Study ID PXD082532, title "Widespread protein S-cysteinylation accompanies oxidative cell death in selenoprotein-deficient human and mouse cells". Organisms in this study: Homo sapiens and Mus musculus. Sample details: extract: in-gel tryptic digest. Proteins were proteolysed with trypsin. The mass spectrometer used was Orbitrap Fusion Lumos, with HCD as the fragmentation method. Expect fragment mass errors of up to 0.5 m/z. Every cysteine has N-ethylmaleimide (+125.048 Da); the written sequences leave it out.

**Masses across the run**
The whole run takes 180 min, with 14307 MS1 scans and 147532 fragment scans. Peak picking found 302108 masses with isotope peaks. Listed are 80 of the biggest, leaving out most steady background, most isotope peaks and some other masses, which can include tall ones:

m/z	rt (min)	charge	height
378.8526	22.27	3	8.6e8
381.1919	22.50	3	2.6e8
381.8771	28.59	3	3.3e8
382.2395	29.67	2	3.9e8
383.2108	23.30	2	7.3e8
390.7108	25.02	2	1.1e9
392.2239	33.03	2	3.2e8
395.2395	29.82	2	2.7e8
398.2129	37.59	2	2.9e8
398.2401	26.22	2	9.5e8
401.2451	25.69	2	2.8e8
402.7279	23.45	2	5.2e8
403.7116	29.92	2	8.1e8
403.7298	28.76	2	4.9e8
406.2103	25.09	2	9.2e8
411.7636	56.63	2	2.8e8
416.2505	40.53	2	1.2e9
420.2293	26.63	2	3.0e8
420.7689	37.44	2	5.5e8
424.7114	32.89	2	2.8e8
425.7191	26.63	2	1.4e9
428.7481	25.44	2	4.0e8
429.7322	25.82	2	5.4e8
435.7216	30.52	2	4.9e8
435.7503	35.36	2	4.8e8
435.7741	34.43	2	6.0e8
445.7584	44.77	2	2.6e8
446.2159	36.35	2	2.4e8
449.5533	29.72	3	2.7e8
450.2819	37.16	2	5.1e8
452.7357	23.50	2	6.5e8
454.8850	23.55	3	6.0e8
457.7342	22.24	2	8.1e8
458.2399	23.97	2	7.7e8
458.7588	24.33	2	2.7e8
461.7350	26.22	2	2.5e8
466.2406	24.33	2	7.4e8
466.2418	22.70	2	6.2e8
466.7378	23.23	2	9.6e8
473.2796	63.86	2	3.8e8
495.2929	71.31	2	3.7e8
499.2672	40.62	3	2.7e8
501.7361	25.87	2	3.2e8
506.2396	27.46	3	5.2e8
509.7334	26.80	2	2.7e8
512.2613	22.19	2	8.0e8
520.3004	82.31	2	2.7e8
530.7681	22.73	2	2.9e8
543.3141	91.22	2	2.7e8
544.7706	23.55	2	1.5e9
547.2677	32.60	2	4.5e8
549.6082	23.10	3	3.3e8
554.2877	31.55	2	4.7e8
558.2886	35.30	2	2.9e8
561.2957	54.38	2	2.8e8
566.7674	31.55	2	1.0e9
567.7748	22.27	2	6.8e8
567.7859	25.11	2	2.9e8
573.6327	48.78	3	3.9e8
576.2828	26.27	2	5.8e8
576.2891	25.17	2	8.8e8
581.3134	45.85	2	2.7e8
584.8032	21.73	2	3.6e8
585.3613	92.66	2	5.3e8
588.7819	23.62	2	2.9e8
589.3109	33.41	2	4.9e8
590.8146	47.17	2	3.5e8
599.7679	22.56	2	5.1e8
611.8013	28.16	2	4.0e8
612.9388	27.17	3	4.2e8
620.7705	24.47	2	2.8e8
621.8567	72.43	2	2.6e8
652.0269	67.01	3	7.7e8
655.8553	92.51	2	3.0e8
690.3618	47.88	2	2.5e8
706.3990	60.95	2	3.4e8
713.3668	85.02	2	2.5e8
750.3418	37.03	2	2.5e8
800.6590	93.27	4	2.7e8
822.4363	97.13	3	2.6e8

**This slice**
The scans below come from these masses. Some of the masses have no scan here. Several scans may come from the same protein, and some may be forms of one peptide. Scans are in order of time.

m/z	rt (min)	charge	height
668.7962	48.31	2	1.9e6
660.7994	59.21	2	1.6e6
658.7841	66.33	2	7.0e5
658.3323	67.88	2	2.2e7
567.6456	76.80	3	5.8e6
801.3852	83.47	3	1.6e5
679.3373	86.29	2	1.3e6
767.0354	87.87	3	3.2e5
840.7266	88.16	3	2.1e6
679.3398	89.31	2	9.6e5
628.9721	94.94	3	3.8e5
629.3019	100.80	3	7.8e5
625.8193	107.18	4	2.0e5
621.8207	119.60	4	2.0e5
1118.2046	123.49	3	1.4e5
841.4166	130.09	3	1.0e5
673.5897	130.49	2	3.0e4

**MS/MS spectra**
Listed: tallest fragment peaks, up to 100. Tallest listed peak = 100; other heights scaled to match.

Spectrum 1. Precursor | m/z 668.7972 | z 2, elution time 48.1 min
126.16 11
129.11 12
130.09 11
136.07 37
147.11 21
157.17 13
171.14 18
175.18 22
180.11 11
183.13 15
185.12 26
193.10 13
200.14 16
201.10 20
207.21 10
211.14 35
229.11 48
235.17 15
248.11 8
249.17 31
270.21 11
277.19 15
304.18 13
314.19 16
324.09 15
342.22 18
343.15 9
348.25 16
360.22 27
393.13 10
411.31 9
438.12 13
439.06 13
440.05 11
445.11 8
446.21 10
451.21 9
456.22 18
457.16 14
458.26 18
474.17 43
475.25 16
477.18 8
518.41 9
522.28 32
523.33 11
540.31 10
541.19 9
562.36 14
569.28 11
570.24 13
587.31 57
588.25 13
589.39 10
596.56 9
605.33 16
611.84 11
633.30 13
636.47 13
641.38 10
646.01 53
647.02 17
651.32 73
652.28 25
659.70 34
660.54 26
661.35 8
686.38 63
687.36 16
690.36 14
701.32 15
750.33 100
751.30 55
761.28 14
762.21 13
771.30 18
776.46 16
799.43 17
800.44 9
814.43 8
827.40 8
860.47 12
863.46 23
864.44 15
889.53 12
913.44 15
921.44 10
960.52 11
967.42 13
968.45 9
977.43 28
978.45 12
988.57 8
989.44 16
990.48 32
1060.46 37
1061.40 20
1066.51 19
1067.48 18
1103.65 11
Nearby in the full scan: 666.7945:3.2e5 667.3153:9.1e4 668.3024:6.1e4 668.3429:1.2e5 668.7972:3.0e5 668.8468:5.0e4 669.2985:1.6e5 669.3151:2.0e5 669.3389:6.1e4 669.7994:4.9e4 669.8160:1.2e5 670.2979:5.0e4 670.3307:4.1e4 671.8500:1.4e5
Peptide call: [Acetyl]-EGMNIVEAM[Oxidation]ER, 0.75; something else, 0.25
Source protein: Peptidyl-prolyl cis-trans isomerase A (PPIA, P62937, Homo sapiens), if the peptide is right
Fragment annotation:
y1+: 175.18
y2+: 304.18
y3+: 451.21
y4+: 522.28
y5+: 651.32
y6+: 750.33
y7+: 863.46
y8+: 977.43
b2+: 229.11
b3+: 360.22
b4+: 474.17
b5+: 587.31
b6+: 686.38
y1-H2O+: 157.17
y5-H2O+: 633.30
y8-NH3+: 960.52
b2-H2O+: 211.14
b3-H2O+: 342.22
b4-H2O+: 456.22
b5-H2O+: 569.28
b5-NH3+: 570.24
a2+: 201.10
a4+: 446.21
p-H2O++: 659.70
b4+ 13C: 475.25
y4+ 13C: 523.33
b5+ 13C: 588.25
y5+ 13C: 652.28
b6+ 13C: 687.36
y6+ 13C: 751.30
y7+ 13C: 864.44
y8+ 13C: 978.45

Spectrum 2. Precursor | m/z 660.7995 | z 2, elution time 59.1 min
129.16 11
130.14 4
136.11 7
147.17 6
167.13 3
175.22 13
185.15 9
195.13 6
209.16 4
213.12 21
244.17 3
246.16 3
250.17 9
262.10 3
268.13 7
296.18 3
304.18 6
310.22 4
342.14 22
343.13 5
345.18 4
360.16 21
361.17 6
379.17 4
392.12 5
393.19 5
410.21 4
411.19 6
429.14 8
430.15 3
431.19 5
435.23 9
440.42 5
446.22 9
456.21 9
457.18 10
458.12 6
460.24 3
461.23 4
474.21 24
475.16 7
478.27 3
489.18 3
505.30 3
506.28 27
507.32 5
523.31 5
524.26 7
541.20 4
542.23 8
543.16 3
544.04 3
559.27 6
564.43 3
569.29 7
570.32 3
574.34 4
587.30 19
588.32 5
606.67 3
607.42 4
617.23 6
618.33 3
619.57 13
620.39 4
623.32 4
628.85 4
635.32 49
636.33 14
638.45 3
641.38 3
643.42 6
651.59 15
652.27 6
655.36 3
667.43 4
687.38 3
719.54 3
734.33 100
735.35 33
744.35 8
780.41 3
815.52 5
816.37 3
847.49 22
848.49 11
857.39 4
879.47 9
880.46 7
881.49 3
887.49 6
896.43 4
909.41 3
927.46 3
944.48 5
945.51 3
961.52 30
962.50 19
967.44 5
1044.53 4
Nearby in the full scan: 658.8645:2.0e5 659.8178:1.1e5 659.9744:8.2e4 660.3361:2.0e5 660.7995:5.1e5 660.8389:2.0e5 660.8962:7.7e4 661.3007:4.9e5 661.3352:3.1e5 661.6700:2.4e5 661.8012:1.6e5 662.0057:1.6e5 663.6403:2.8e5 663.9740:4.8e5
Peptide call: [Delta:H(2)C(2)]-EGM[Oxidation]NIVEAMER, 0.70; something else, 0.30
Source protein: Peptidyl-prolyl cis-trans isomerase A (PPIA, P62937, Homo sapiens), if the peptide is right
Fragment annotation:
y1+: 175.22
y2+: 304.18
y3+: 435.23
y4+: 506.28
y5+: 635.32
y6+: 734.33
y7+: 847.49
y8+: 961.52
b2+: 213.12
b3+: 360.16
b4+: 474.21
b5+: 587.30
b7+: 815.52
y8-NH3+: 944.48
b2-H2O+: 195.13
b3-H2O+: 342.14
b4-H2O+: 456.21
b4-NH3+: 457.18
b5-H2O+: 569.29
a2+: 185.15
a4+: 446.22
p-H2O++: 651.59
b3+ 13C: 361.17
b4+ 13C: 475.16
y4+ 13C: 507.32
b5+ 13C: 588.32
y5+ 13C: 636.33
y6+ 13C: 735.35
b7+ 13C: 816.37
y7+ 13C: 848.49
y8-NH3+ 13C: 945.51
y8+ 13C: 962.50

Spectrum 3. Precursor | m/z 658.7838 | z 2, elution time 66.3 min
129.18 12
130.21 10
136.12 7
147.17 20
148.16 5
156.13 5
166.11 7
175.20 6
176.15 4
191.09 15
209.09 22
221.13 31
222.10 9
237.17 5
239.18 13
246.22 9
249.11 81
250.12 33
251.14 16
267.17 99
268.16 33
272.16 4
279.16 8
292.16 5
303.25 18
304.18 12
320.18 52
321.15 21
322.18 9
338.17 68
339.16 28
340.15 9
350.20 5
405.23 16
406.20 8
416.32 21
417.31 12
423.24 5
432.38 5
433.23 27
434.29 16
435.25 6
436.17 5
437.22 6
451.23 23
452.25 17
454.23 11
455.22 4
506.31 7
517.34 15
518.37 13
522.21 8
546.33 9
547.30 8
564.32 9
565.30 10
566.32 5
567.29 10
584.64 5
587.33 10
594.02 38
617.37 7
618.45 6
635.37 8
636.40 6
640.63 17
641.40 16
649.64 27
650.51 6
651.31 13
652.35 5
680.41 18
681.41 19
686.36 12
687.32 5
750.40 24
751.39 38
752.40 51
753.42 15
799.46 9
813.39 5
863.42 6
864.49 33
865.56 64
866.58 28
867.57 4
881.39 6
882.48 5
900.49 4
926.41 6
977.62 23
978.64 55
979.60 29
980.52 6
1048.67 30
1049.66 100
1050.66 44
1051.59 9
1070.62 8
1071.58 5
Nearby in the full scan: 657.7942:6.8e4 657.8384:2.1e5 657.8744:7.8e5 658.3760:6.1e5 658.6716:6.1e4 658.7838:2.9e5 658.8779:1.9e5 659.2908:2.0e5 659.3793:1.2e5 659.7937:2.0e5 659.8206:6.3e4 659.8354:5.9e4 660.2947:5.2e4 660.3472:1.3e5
Peptide call: EGMNIVEAM[Oxidation]ER with a sodium ion in place of a proton (+21.982 Da); the site is not settled, 0.40; something else, 0.60
Source protein: Peptidyl-prolyl cis-trans isomerase A (PPIA, P62937, Homo sapiens), if the peptide is right
Fragment annotation:
y1+: 175.20
y2+: 304.18
y3+: 451.23
y4+: 522.21
y5+: 651.31
y6+: 750.40
y7+: 863.42
y7++: 432.38
y8+: 977.62
b2+: 209.09
b3+: 340.15
b4+: 454.23
b5+: 567.29
y3-H2O+: 433.23
b2-H2O+: 191.09
b4-NH3+: 437.22
b4+ 13C: 455.22
y5+ 13C: 652.35

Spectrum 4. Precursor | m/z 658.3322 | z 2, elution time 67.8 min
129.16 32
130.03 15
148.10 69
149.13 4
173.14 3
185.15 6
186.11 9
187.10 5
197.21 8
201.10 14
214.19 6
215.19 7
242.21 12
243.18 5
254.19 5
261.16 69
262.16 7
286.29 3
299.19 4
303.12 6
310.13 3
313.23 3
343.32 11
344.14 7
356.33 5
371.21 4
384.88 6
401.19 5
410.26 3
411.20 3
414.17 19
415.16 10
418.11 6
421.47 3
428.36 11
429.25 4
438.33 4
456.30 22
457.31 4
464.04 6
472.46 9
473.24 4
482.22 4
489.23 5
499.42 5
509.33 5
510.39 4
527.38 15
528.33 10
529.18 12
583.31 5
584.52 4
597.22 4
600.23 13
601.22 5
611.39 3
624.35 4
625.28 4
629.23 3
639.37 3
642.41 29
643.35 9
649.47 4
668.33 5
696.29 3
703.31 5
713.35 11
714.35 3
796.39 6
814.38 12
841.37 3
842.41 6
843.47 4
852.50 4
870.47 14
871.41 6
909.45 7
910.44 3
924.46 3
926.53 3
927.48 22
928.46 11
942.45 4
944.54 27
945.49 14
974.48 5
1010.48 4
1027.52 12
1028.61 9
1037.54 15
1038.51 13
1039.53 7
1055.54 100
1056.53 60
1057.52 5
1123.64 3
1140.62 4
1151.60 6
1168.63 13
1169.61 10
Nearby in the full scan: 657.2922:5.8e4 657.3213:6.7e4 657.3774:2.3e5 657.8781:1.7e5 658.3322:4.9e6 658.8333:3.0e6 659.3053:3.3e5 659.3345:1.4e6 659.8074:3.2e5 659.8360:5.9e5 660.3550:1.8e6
Peptide call: KITIADCGQLE, 0.99
Source protein: Peptidyl-prolyl cis-trans isomerase A (PPIA, P62937, Homo sapiens)
Fragment annotation:
y1+: 148.10
y2+: 261.16
b2+: 242.21
b3+: 343.32
b4+: 456.30
b5+: 527.38
b6+: 642.41
b7+: 870.47
b8+: 927.48
b9+: 1055.54
b10+: 1168.63
y3-H2O+: 371.21
b4-H2O+: 438.33
b5-H2O+: 509.33
b6-H2O+: 624.35
b6-NH3+: 625.28
b7-H2O+: 852.50
b8-H2O+: 909.45
b9-H2O+: 1037.54
b10-NH3+: 1151.60
a2+: 214.19
a4+: 428.36
a5+: 499.42
a9+: 1027.52
a10+: 1140.62
b4+ 13C: 457.31
b6+ 13C: 643.35
b7+ 13C: 871.41
b8+ 13C: 928.46
b9+ 13C: 1056.53

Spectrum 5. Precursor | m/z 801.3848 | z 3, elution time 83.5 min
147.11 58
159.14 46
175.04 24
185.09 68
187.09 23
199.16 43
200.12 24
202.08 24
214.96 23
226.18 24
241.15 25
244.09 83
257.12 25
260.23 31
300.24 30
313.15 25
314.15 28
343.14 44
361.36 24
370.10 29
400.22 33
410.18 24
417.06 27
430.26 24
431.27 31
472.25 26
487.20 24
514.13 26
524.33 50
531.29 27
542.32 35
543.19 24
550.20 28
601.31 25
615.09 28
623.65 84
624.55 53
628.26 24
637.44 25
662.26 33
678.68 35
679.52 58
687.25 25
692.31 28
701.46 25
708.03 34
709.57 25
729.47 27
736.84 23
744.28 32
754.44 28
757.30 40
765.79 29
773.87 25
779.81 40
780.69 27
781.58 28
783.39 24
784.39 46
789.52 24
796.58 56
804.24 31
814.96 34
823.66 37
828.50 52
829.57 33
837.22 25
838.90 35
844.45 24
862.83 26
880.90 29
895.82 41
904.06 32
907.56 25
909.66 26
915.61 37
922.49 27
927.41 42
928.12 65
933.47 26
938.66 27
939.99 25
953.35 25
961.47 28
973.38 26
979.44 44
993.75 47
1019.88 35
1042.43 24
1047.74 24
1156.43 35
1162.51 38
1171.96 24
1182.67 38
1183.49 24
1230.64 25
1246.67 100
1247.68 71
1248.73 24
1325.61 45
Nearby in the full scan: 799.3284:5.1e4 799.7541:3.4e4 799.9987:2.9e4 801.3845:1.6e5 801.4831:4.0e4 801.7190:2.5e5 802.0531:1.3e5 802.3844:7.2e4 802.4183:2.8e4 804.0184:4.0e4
Peptide call: NEVEEGVSPSQPSM[Oxidation]DGILDAIAK, 0.99
Source protein: Exocyst complex component 3 (EXOC3, O60645, Homo sapiens)
Fragment annotation:
y1+: 147.11
y9+: 915.61
y12+: 1246.67
y12++: 623.65
y15++: 779.81
y16++: 823.66
b2+: 244.09
b3+: 343.14
b4+: 472.25
b5+: 601.31
b7+: 757.30
b8+: 844.45
b11+: 1156.43
b14++: 744.28
b2-H2O+: 226.18
y12+ 13C: 1247.68

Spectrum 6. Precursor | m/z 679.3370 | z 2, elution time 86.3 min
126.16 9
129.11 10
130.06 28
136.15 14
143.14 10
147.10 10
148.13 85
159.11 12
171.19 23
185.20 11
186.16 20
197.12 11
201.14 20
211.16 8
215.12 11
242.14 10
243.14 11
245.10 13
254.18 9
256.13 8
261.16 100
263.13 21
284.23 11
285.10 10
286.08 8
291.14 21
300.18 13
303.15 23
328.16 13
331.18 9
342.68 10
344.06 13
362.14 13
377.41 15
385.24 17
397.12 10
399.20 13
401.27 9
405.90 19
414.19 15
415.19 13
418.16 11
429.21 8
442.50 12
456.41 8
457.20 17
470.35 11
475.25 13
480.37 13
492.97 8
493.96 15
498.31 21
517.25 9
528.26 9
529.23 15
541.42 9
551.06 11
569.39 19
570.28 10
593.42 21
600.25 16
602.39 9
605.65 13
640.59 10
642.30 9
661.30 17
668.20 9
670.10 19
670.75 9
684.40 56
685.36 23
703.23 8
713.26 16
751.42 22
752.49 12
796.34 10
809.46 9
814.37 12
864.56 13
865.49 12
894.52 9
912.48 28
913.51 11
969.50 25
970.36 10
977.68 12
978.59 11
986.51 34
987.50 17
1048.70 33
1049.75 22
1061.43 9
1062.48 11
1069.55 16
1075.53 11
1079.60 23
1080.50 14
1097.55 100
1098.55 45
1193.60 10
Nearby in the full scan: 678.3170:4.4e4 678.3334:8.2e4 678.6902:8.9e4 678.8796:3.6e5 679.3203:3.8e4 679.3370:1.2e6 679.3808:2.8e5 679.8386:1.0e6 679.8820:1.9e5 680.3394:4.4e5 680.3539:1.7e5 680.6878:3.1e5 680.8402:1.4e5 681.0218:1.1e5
Against scan 4, this peptide measures about 42.01 Da heavier. Recurring here: scan 4's y1+ and y2+. Moved by the same mass: scan 4's b2+ to 284.23, b3+ to 385.24, b4+ to 498.31, b5+ to 569.39, b6+ to 684.40.
Peptide call: [Acetyl]-KITIADCGQLE, 0.60; something else, 0.40
Source protein: Peptidyl-prolyl cis-trans isomerase A (PPIA, P62937, Homo sapiens), if the peptide is right
Fragment annotation:
y1+: 148.13
y2+: 261.16
b1+: 171.19
b2+: 284.23
b3+: 385.24
b4+: 498.31
b5+: 569.39
b6+: 684.40
b7+: 912.48
b8+: 969.50
b9+: 1097.55
y1-H2O+: 130.06
y2-H2O+: 243.14
y4-NH3+: 429.21
b4-H2O+: 480.37
b10-NH3+: 1193.60
a1+: 143.14
a2+: 256.13
a4+: 470.35
b6+ 13C: 685.36
b7+ 13C: 913.51
b8+ 13C: 970.36
b9+ 13C: 1098.55

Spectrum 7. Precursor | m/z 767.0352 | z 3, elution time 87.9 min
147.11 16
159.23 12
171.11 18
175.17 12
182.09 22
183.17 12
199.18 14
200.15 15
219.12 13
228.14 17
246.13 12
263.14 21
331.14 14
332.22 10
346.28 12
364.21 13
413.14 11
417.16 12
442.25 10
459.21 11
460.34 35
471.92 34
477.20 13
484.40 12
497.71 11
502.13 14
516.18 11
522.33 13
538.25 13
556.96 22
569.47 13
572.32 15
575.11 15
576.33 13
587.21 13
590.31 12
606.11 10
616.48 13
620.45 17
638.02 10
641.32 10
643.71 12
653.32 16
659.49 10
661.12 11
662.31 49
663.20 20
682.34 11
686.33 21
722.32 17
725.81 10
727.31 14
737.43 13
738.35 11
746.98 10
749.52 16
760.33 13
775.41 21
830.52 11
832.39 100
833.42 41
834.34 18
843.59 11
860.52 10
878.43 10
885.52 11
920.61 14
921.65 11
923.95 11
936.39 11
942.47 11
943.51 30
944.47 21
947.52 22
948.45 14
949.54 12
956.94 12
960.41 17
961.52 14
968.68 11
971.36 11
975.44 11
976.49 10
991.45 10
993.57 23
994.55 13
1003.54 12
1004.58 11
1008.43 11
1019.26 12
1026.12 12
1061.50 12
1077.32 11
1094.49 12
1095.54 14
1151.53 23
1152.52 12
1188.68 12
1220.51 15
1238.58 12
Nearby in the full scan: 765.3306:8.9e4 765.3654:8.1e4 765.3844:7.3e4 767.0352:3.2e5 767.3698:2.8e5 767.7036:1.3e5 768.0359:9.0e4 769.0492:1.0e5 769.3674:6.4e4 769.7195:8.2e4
Peptide call: DM[Oxidation]TLIHGYFGSTQGLSDELAK, 0.99
Source protein: Exocyst complex component 3 (EXOC3, O60645, Homo sapiens)
Fragment annotation:
y1+: 147.11
y3+: 331.14
y4+: 460.34
y6+: 662.31
y7+: 775.41
y8+: 832.39
y9+: 960.41
y10+: 1061.50
y18++: 968.68
y19++: 1019.26
b2+: 263.14
b4+: 477.20
b5+: 590.31
b6+: 727.31
b8+: 947.52
b9+: 1094.49
b10+: 1151.53
b11+: 1238.58
b17++: 920.61
y2-H2O+: 200.15
y4-H2O+: 442.25
y9-H2O+: 942.47
y9-NH3+: 943.51
b4-H2O+: 459.21
b11-H2O+: 1220.51
b3+ or b6++: 364.21
y6+ 13C: 663.20
y8+ 13C: 833.42
y9-NH3+ 13C: 944.47
b8+ 13C: 948.45
b10+ 13C: 1152.52

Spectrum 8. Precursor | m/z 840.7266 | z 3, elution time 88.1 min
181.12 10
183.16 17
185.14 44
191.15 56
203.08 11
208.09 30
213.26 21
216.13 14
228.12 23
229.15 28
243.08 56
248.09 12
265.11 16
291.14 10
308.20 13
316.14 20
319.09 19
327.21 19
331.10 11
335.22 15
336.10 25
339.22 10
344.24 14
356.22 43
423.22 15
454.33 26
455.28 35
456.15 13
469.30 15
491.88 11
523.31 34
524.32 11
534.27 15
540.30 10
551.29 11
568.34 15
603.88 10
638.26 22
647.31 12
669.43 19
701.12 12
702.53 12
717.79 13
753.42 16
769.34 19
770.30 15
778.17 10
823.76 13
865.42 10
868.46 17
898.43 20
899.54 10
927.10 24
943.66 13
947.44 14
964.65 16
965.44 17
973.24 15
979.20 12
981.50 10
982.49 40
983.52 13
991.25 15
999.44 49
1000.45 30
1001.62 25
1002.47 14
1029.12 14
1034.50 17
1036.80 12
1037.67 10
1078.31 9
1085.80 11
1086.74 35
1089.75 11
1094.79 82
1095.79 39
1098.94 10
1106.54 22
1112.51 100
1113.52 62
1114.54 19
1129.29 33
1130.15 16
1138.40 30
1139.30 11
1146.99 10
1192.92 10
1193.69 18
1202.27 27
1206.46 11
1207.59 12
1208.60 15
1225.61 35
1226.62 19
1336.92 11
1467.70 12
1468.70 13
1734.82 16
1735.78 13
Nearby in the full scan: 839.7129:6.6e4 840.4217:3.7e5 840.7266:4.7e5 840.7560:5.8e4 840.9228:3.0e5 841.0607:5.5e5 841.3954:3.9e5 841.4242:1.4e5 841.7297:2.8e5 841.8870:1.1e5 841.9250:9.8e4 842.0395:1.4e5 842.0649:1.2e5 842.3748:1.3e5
Peptide call: none found

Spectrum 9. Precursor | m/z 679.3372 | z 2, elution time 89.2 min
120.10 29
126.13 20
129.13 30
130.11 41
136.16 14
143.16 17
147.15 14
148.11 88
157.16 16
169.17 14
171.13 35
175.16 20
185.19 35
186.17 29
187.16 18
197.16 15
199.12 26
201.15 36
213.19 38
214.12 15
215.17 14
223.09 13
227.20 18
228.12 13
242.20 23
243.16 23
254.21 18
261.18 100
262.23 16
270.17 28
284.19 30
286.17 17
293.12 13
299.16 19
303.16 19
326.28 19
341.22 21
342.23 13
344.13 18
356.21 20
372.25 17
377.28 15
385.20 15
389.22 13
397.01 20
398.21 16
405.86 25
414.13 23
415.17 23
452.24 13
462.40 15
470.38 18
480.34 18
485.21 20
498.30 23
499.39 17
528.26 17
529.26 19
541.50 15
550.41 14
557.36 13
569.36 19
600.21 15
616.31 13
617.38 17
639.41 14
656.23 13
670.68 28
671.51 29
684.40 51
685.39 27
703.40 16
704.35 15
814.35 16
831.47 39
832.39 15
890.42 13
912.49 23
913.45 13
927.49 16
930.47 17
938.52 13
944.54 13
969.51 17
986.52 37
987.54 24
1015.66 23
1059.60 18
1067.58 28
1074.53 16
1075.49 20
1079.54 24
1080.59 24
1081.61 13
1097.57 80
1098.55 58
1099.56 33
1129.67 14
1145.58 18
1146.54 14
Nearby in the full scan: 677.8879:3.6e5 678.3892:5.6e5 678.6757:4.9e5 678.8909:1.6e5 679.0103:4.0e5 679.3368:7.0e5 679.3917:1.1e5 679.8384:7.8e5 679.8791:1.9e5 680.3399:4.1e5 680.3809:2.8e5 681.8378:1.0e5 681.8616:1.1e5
Compared with scan 4, this peptide measures about 42.01 Da heavier. The peaks in common include that scan's y1+ and y2+. Shifted by that mass: scan 4's b2+ to 284.19, b3+ to 385.20, b4+ to 498.30, b5+ to 569.36, b6+ to 684.40.
Peptide call: [Acetyl]-KITIADCGQLE, 0.65; something else, 0.35
Source protein: Peptidyl-prolyl cis-trans isomerase A (PPIA, P62937, Homo sapiens), if the peptide is right
Fragment annotation:
y1+: 148.11
y2+: 261.18
y3+: 389.22
y9+: 1074.53
b1+: 171.13
b2+: 284.19
b3+: 385.20
b4+: 498.30
b5+: 569.36
b6+: 684.40
b7+: 912.49
b8+: 969.51
b9+: 1097.57
y1-H2O+: 130.11
y2-H2O+: 243.16
b4-H2O+: 480.34
b9-H2O+: 1079.54
a1+: 143.16
a4+: 470.38
b6+ 13C: 685.39
b7+ 13C: 913.45
b9+ 13C: 1098.55

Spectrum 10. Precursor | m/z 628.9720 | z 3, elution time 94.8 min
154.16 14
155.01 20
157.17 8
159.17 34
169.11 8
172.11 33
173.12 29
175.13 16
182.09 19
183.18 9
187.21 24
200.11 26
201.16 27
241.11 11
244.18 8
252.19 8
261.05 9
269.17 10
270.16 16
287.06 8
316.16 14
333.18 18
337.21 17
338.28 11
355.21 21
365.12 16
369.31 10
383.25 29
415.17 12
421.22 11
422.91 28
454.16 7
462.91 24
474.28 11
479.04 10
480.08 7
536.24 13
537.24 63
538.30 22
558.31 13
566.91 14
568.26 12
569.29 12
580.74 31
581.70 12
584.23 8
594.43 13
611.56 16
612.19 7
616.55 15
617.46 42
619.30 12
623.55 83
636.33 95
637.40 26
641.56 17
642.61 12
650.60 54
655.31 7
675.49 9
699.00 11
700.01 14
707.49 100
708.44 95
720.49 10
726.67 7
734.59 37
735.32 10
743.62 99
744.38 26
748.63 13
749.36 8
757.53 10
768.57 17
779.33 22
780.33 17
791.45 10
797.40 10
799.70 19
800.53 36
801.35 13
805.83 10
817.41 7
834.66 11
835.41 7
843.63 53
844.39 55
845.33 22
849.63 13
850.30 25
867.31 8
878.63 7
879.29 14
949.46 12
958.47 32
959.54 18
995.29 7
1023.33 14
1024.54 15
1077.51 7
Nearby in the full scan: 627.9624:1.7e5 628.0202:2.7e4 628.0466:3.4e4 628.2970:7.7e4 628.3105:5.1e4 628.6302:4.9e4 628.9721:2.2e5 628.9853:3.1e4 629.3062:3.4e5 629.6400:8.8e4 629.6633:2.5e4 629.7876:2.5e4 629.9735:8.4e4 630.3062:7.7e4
Peptide call: QASLADCLNHAVGFASR, 0.99
Source protein: Exportin-T (XPOT, O43592, Homo sapiens)
Fragment annotation:
y1+: 175.13
y3+: 333.18
y5+: 537.24
y6+: 636.33
y7+: 707.49
y8+: 844.39
y8++: 422.91
y9+: 958.47
y10++: 536.24
y11++: 650.60
y13++: 743.62
y15++: 843.63
b2+: 200.11
b3+: 287.06
y2-H2O+: 244.18
y3-NH3+: 316.16
y6-NH3+: 619.30
b2-H2O+: 182.09
b5-NH3+: 454.16
b6-H2O+: 568.26
a2+: 172.11
a6+: 558.31
y5++ or b3-H2O+: 269.17
y5+ 13C: 538.30
y6+ 13C: 637.40
y8+ 13C: 845.33
y9+ 13C: 959.54

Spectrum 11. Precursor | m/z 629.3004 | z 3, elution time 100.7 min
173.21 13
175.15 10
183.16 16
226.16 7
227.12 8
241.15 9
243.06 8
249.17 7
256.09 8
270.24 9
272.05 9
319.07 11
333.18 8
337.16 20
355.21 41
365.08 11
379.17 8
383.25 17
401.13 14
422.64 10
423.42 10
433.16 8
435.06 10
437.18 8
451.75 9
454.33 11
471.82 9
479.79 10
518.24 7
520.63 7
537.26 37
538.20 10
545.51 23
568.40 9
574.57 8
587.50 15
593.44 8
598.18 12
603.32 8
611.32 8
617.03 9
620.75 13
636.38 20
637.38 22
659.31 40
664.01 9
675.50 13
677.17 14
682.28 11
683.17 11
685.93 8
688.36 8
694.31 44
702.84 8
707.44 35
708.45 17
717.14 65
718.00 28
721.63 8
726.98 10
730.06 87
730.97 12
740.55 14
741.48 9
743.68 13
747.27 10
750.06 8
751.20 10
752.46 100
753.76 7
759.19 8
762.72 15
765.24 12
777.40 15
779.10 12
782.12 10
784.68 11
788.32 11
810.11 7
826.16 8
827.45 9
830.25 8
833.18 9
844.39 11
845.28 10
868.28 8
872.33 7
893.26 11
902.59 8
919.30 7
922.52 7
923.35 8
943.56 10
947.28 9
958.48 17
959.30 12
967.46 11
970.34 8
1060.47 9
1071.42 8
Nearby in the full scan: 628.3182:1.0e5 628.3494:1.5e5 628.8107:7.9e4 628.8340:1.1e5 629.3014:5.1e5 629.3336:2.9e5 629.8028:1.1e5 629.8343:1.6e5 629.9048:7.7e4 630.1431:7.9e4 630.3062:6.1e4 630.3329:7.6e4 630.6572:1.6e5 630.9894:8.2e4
Compared with scan 10, this peptide measures about 0.99 Da heavier. Shared peaks include that scan's y1+, y3+, y5+, y6+ and y7+.
Peptide call: QASLADCLN[Deamidated]HAVGFASR, 0.70; Q[Deamidated]ASLADCLNHAVGFASR, 0.25
Positional isomers that this scan does not fully resolve.
Source protein: Exportin-T (XPOT, O43592, Homo sapiens)
Fragment annotation, taking the likeliest candidate:
y1+: 175.15
y3+: 333.18
y5+: 537.26
y6+: 636.38
y7+: 707.44
b12++: 675.50
b14++: 777.40
b4-NH3+: 383.25
y8+ or y15++: 844.39
y5+ 13C: 538.20

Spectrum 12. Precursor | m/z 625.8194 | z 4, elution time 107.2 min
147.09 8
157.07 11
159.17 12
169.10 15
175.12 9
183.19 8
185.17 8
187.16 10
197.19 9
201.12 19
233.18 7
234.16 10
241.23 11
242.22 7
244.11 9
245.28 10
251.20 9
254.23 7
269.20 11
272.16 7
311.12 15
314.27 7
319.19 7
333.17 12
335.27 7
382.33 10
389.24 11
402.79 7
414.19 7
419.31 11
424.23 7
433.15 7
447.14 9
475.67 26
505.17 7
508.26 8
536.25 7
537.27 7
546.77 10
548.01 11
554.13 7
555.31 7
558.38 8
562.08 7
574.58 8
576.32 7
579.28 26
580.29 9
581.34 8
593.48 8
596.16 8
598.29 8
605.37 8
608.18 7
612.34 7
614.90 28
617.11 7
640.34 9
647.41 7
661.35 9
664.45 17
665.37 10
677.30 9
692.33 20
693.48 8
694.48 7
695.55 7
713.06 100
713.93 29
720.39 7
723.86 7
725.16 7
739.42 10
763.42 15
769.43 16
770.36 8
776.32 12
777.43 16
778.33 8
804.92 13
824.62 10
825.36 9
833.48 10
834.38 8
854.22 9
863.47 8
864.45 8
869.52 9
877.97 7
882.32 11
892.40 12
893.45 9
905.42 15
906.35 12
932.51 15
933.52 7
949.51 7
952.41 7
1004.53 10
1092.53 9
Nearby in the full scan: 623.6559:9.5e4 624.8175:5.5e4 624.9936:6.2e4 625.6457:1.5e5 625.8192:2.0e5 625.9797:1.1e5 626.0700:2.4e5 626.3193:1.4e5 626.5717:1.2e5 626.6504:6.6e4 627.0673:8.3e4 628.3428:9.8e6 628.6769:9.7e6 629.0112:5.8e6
Peptide call: [Acetyl]-LLYM[Oxidation]LAEALPVSHGAHFSGDVSK, 0.75; something else, 0.25
Source protein: Exportin-T (XPOT, O43592, Homo sapiens), if the peptide is right
Fragment annotation:
y1+: 147.09
y2+: 234.16
y3+: 333.17
y5+: 505.17
y7+: 739.42
y10+: 1004.53
y12++: 614.90
y13++: 664.45
y14++: 713.06
y15++: 769.43
y16++: 804.92
y17++: 869.52
y18++: 905.42
b2+: 269.20
b4+: 579.28
b5+: 692.33
b6+: 763.42
b7+: 892.40
b14++: 777.43
b3-H2O+: 414.19
a2+: 241.23
a7+: 864.45
b4+ 13C: 580.29
b5+ 13C: 693.48
b7+ 13C: 893.45

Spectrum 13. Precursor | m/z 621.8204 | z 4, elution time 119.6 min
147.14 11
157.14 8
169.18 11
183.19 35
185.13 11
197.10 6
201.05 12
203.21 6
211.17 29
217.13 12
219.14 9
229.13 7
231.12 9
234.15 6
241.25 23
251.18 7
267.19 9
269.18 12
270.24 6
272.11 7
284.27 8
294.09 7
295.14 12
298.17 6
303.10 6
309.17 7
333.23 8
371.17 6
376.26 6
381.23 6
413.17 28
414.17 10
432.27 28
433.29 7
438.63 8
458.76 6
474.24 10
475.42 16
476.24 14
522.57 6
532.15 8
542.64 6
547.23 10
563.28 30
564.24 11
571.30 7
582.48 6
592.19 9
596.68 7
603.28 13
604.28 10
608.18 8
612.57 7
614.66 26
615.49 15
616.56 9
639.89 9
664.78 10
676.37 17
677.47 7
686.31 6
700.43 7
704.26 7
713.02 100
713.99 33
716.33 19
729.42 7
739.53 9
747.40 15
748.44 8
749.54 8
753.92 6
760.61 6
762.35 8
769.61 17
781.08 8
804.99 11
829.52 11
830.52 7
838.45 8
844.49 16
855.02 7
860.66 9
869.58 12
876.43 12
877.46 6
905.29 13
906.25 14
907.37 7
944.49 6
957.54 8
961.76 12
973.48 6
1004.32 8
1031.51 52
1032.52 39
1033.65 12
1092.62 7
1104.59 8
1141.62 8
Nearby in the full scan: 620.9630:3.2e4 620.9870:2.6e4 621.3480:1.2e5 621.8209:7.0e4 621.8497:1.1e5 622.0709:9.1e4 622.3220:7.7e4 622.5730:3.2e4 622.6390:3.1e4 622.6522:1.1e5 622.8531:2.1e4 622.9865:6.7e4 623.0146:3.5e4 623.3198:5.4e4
Peptide call: [Acetyl]-LLYMLAEALPVSHGAHFSGDVSK, 0.80; something else, 0.20
Source protein: Exportin-T (XPOT, O43592, Homo sapiens), if the peptide is right
Fragment annotation:
y1+: 147.14
y2+: 234.15
y3+: 333.23
y6+: 592.19
y11+: 1141.62
y11++: 571.30
y12++: 614.66
y13++: 664.78
y14++: 713.02
y17++: 869.58
y18++: 905.29
y19++: 961.76
b2+: 269.18
b3+: 432.27
b4+: 563.28
b5+: 676.37
b6+: 747.40
y2-NH3+: 217.13
b2-H2O+: 251.18
b6-H2O+: 729.42
a2+: 241.25
y9++ or b8++: 474.24
y21+++ or y7+: 739.53
y15++ or b14++: 769.61
y16++ or b15++: 804.99
y8+ or b7+: 876.43
b3+ 13C: 433.29
b4+ 13C: 564.24
b5+ 13C: 677.47
b6+ 13C: 748.44

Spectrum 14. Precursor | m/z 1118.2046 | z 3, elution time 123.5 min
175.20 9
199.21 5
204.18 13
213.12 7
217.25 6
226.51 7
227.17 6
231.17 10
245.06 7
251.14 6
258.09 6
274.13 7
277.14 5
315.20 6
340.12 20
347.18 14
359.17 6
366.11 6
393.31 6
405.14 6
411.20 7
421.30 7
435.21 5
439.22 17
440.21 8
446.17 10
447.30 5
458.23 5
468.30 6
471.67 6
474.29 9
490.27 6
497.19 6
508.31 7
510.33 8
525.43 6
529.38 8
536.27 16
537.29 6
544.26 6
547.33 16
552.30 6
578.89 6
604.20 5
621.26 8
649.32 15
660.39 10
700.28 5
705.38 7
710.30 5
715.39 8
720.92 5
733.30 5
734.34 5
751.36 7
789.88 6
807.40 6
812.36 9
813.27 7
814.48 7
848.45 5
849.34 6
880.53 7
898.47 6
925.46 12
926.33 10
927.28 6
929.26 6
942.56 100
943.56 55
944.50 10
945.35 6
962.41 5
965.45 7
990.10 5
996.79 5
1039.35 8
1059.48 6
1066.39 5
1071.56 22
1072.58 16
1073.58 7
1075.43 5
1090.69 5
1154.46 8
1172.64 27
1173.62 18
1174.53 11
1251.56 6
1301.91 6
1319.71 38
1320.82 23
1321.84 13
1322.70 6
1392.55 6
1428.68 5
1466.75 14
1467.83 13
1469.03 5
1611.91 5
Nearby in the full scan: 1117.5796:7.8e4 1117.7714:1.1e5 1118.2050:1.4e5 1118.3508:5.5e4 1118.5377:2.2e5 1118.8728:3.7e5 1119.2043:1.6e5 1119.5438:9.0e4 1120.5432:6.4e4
Peptide call: DYSGLLYLNDDFQGGDLFFTEPNALTVTAR, 0.99
Source protein: Prolyl 3-hydroxylase 3 (P3H3, Q8IVL6, Homo sapiens)
Fragment annotation:
y1+: 175.20
y3+: 347.18
y4+: 446.17
y5+: 547.33
y5++: 274.13
y6+: 660.39
y9+: 942.56
y10+: 1071.56
y11+: 1172.64
y12+: 1319.71
y13+: 1466.75
b3+: 366.11
b5+: 536.27
b6+: 649.32
b7+: 812.36
b8+: 925.46
b10+: 1154.46
y5-H2O+: 529.38
b4-H2O+: 405.14
b11-H2O+: 1251.56
a2+: 251.14
a6+: 621.26
b5+ 13C: 537.29
y9+ 13C: 943.56
y10+ 13C: 1072.58
y11+ 13C: 1173.62
y12+ 13C: 1320.82
y13+ 13C: 1467.83

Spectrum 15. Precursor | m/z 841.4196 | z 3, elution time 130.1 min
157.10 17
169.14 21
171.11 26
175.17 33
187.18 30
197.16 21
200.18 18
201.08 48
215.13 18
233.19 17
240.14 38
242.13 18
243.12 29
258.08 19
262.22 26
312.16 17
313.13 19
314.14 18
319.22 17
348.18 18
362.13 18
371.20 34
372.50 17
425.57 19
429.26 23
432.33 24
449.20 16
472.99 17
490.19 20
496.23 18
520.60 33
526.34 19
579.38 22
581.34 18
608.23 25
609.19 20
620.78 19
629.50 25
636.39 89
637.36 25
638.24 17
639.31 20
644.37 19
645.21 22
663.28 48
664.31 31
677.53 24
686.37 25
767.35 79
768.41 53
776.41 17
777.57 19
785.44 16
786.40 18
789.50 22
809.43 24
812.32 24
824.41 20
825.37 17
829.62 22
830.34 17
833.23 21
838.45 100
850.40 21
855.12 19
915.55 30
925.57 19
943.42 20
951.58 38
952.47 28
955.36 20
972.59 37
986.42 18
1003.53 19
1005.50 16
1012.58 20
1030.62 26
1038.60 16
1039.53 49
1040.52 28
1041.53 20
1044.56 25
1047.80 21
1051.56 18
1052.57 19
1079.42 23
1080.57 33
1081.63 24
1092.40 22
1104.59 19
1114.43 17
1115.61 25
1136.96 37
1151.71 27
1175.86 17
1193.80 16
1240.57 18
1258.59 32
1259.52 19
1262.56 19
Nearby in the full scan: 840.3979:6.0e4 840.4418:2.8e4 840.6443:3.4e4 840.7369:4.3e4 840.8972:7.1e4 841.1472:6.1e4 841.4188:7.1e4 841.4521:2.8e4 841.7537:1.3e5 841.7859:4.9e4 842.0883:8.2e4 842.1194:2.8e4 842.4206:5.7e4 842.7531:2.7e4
Peptide call: GTVLSQEEVEGELAELAMGFLGSR, 0.99
Source protein: Protein phosphatase 1F (PPM1F, P49593, Homo sapiens)
Fragment annotation:
y1+: 175.17
y2+: 262.22
y3+: 319.22
y4+: 432.33
y5+: 579.38
y6+: 636.39
y7+: 767.35
y8+: 838.45
y9+: 951.58
y10+: 1080.57
y11+: 1151.71
b3+: 258.08
b4+: 371.20
b9+: 943.42
b12+: 1258.59
b13++: 686.37
b15++: 786.40
b19++: 972.59
y1-H2O+: 157.10
b3-H2O+: 240.14
b12-H2O+: 1240.57
b13-H2O++: 677.53
a9+: 915.55
a10+: 1044.56
y6+ 13C: 637.36
y9+ 13C: 952.47
y10+ 13C: 1081.63
b12+ 13C: 1259.52

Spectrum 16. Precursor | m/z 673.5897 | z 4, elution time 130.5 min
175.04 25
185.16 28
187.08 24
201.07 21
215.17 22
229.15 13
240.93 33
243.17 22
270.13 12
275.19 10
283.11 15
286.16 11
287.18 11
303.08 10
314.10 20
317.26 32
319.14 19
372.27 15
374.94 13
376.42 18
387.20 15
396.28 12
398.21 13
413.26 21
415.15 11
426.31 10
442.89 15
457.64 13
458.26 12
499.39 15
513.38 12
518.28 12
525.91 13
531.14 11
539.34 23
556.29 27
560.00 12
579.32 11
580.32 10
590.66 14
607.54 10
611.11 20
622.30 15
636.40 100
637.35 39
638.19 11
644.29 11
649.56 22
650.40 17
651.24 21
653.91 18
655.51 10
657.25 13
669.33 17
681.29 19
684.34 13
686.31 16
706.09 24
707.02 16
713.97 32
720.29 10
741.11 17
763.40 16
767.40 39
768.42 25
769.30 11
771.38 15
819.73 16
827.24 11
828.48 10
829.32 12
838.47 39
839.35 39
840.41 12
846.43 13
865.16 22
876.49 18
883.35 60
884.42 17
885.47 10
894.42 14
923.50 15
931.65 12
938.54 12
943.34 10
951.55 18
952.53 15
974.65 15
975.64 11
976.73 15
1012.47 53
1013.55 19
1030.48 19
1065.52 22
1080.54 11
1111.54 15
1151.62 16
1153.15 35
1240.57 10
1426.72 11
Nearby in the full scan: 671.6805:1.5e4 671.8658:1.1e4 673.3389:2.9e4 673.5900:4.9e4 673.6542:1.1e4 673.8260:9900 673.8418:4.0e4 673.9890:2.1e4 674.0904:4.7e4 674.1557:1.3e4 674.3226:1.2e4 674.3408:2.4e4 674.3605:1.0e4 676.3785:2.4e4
Peptide call: APGTVLSQEEVEGELAELAMGFLGSR as its M+1 isotope, 0.98
Source protein: Protein phosphatase 1F (PPM1F, P49593, Homo sapiens)
Fragment annotation:
y1+: 175.04
y3+: 319.14
y5+: 579.32
y6+: 636.40
y7+: 767.40
y8+: 838.47
y9+: 951.55
y10+: 1080.54
y11+: 1151.62
b5+: 426.31
b6+: 539.34
b9+: 883.35
b10+: 1012.47
b11+: 1111.54
b12+: 1240.57
b13++: 649.56
b14+: 1426.72
b14++: 713.97
a5+: 398.21
y6+ 13C: 637.35
y7+ 13C: 768.42
b9+ 13C: 884.42
b10+ 13C: 1013.55

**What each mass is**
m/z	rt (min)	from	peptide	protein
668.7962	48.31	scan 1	[Acetyl]-EGMNIVEAM[Oxidation]ER (uncertain)	PPIA, if the peptide is right
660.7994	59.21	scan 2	[Delta:H(2)C(2)]-EGM[Oxidation]NIVEAMER (uncertain)	PPIA, if the peptide is right
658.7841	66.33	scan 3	EGMNIVEAM[Oxidation]ER, carrying a sodium ion in place of a proton (+21.982 Da) at an undetermined site (only a guess)	PPIA, if the peptide is right
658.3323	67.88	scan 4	KITIADCGQLE	PPIA
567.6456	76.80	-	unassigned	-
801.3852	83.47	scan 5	NEVEEGVSPSQPSM[Oxidation]DGILDAIAK	EXOC3
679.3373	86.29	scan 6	[Acetyl]-KITIADCGQLE (uncertain)	PPIA, if the peptide is right
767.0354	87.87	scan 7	DM[Oxidation]TLIHGYFGSTQGLSDELAK	EXOC3
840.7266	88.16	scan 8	unassigned	-
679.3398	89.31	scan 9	[Acetyl]-KITIADCGQLE (uncertain)	PPIA, if the peptide is right
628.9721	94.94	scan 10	QASLADCLNHAVGFASR	XPOT
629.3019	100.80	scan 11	QASLADCLN[Deamidated]HAVGFASR (site uncertain)	XPOT
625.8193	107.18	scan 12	[Acetyl]-LLYM[Oxidation]LAEALPVSHGAHFSGDVSK (uncertain)	XPOT, if the peptide is right
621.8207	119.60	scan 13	[Acetyl]-LLYMLAEALPVSHGAHFSGDVSK (uncertain)	XPOT, if the peptide is right
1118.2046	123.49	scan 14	DYSGLLYLNDDFQGGDLFFTEPNALTVTAR	P3H3
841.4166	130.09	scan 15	GTVLSQEEVEGELAELAMGFLGSR	PPM1F
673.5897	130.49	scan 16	APGTVLSQEEVEGELAELAMGFLGSR as its M+1 isotope	PPM1F

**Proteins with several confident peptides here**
- Scans 5 and 7: 2 peptides of Exocyst complex component 3 (EXOC3, O60645, Homo sapiens). These scans cover residues 169-189 and 514-536 of its 745 residues.
- Scans 15 and 16: 2 peptides of Protein phosphatase 1F (PPM1F, P49593, Homo sapiens). These scans cover residues 44-69 of its 454 residues.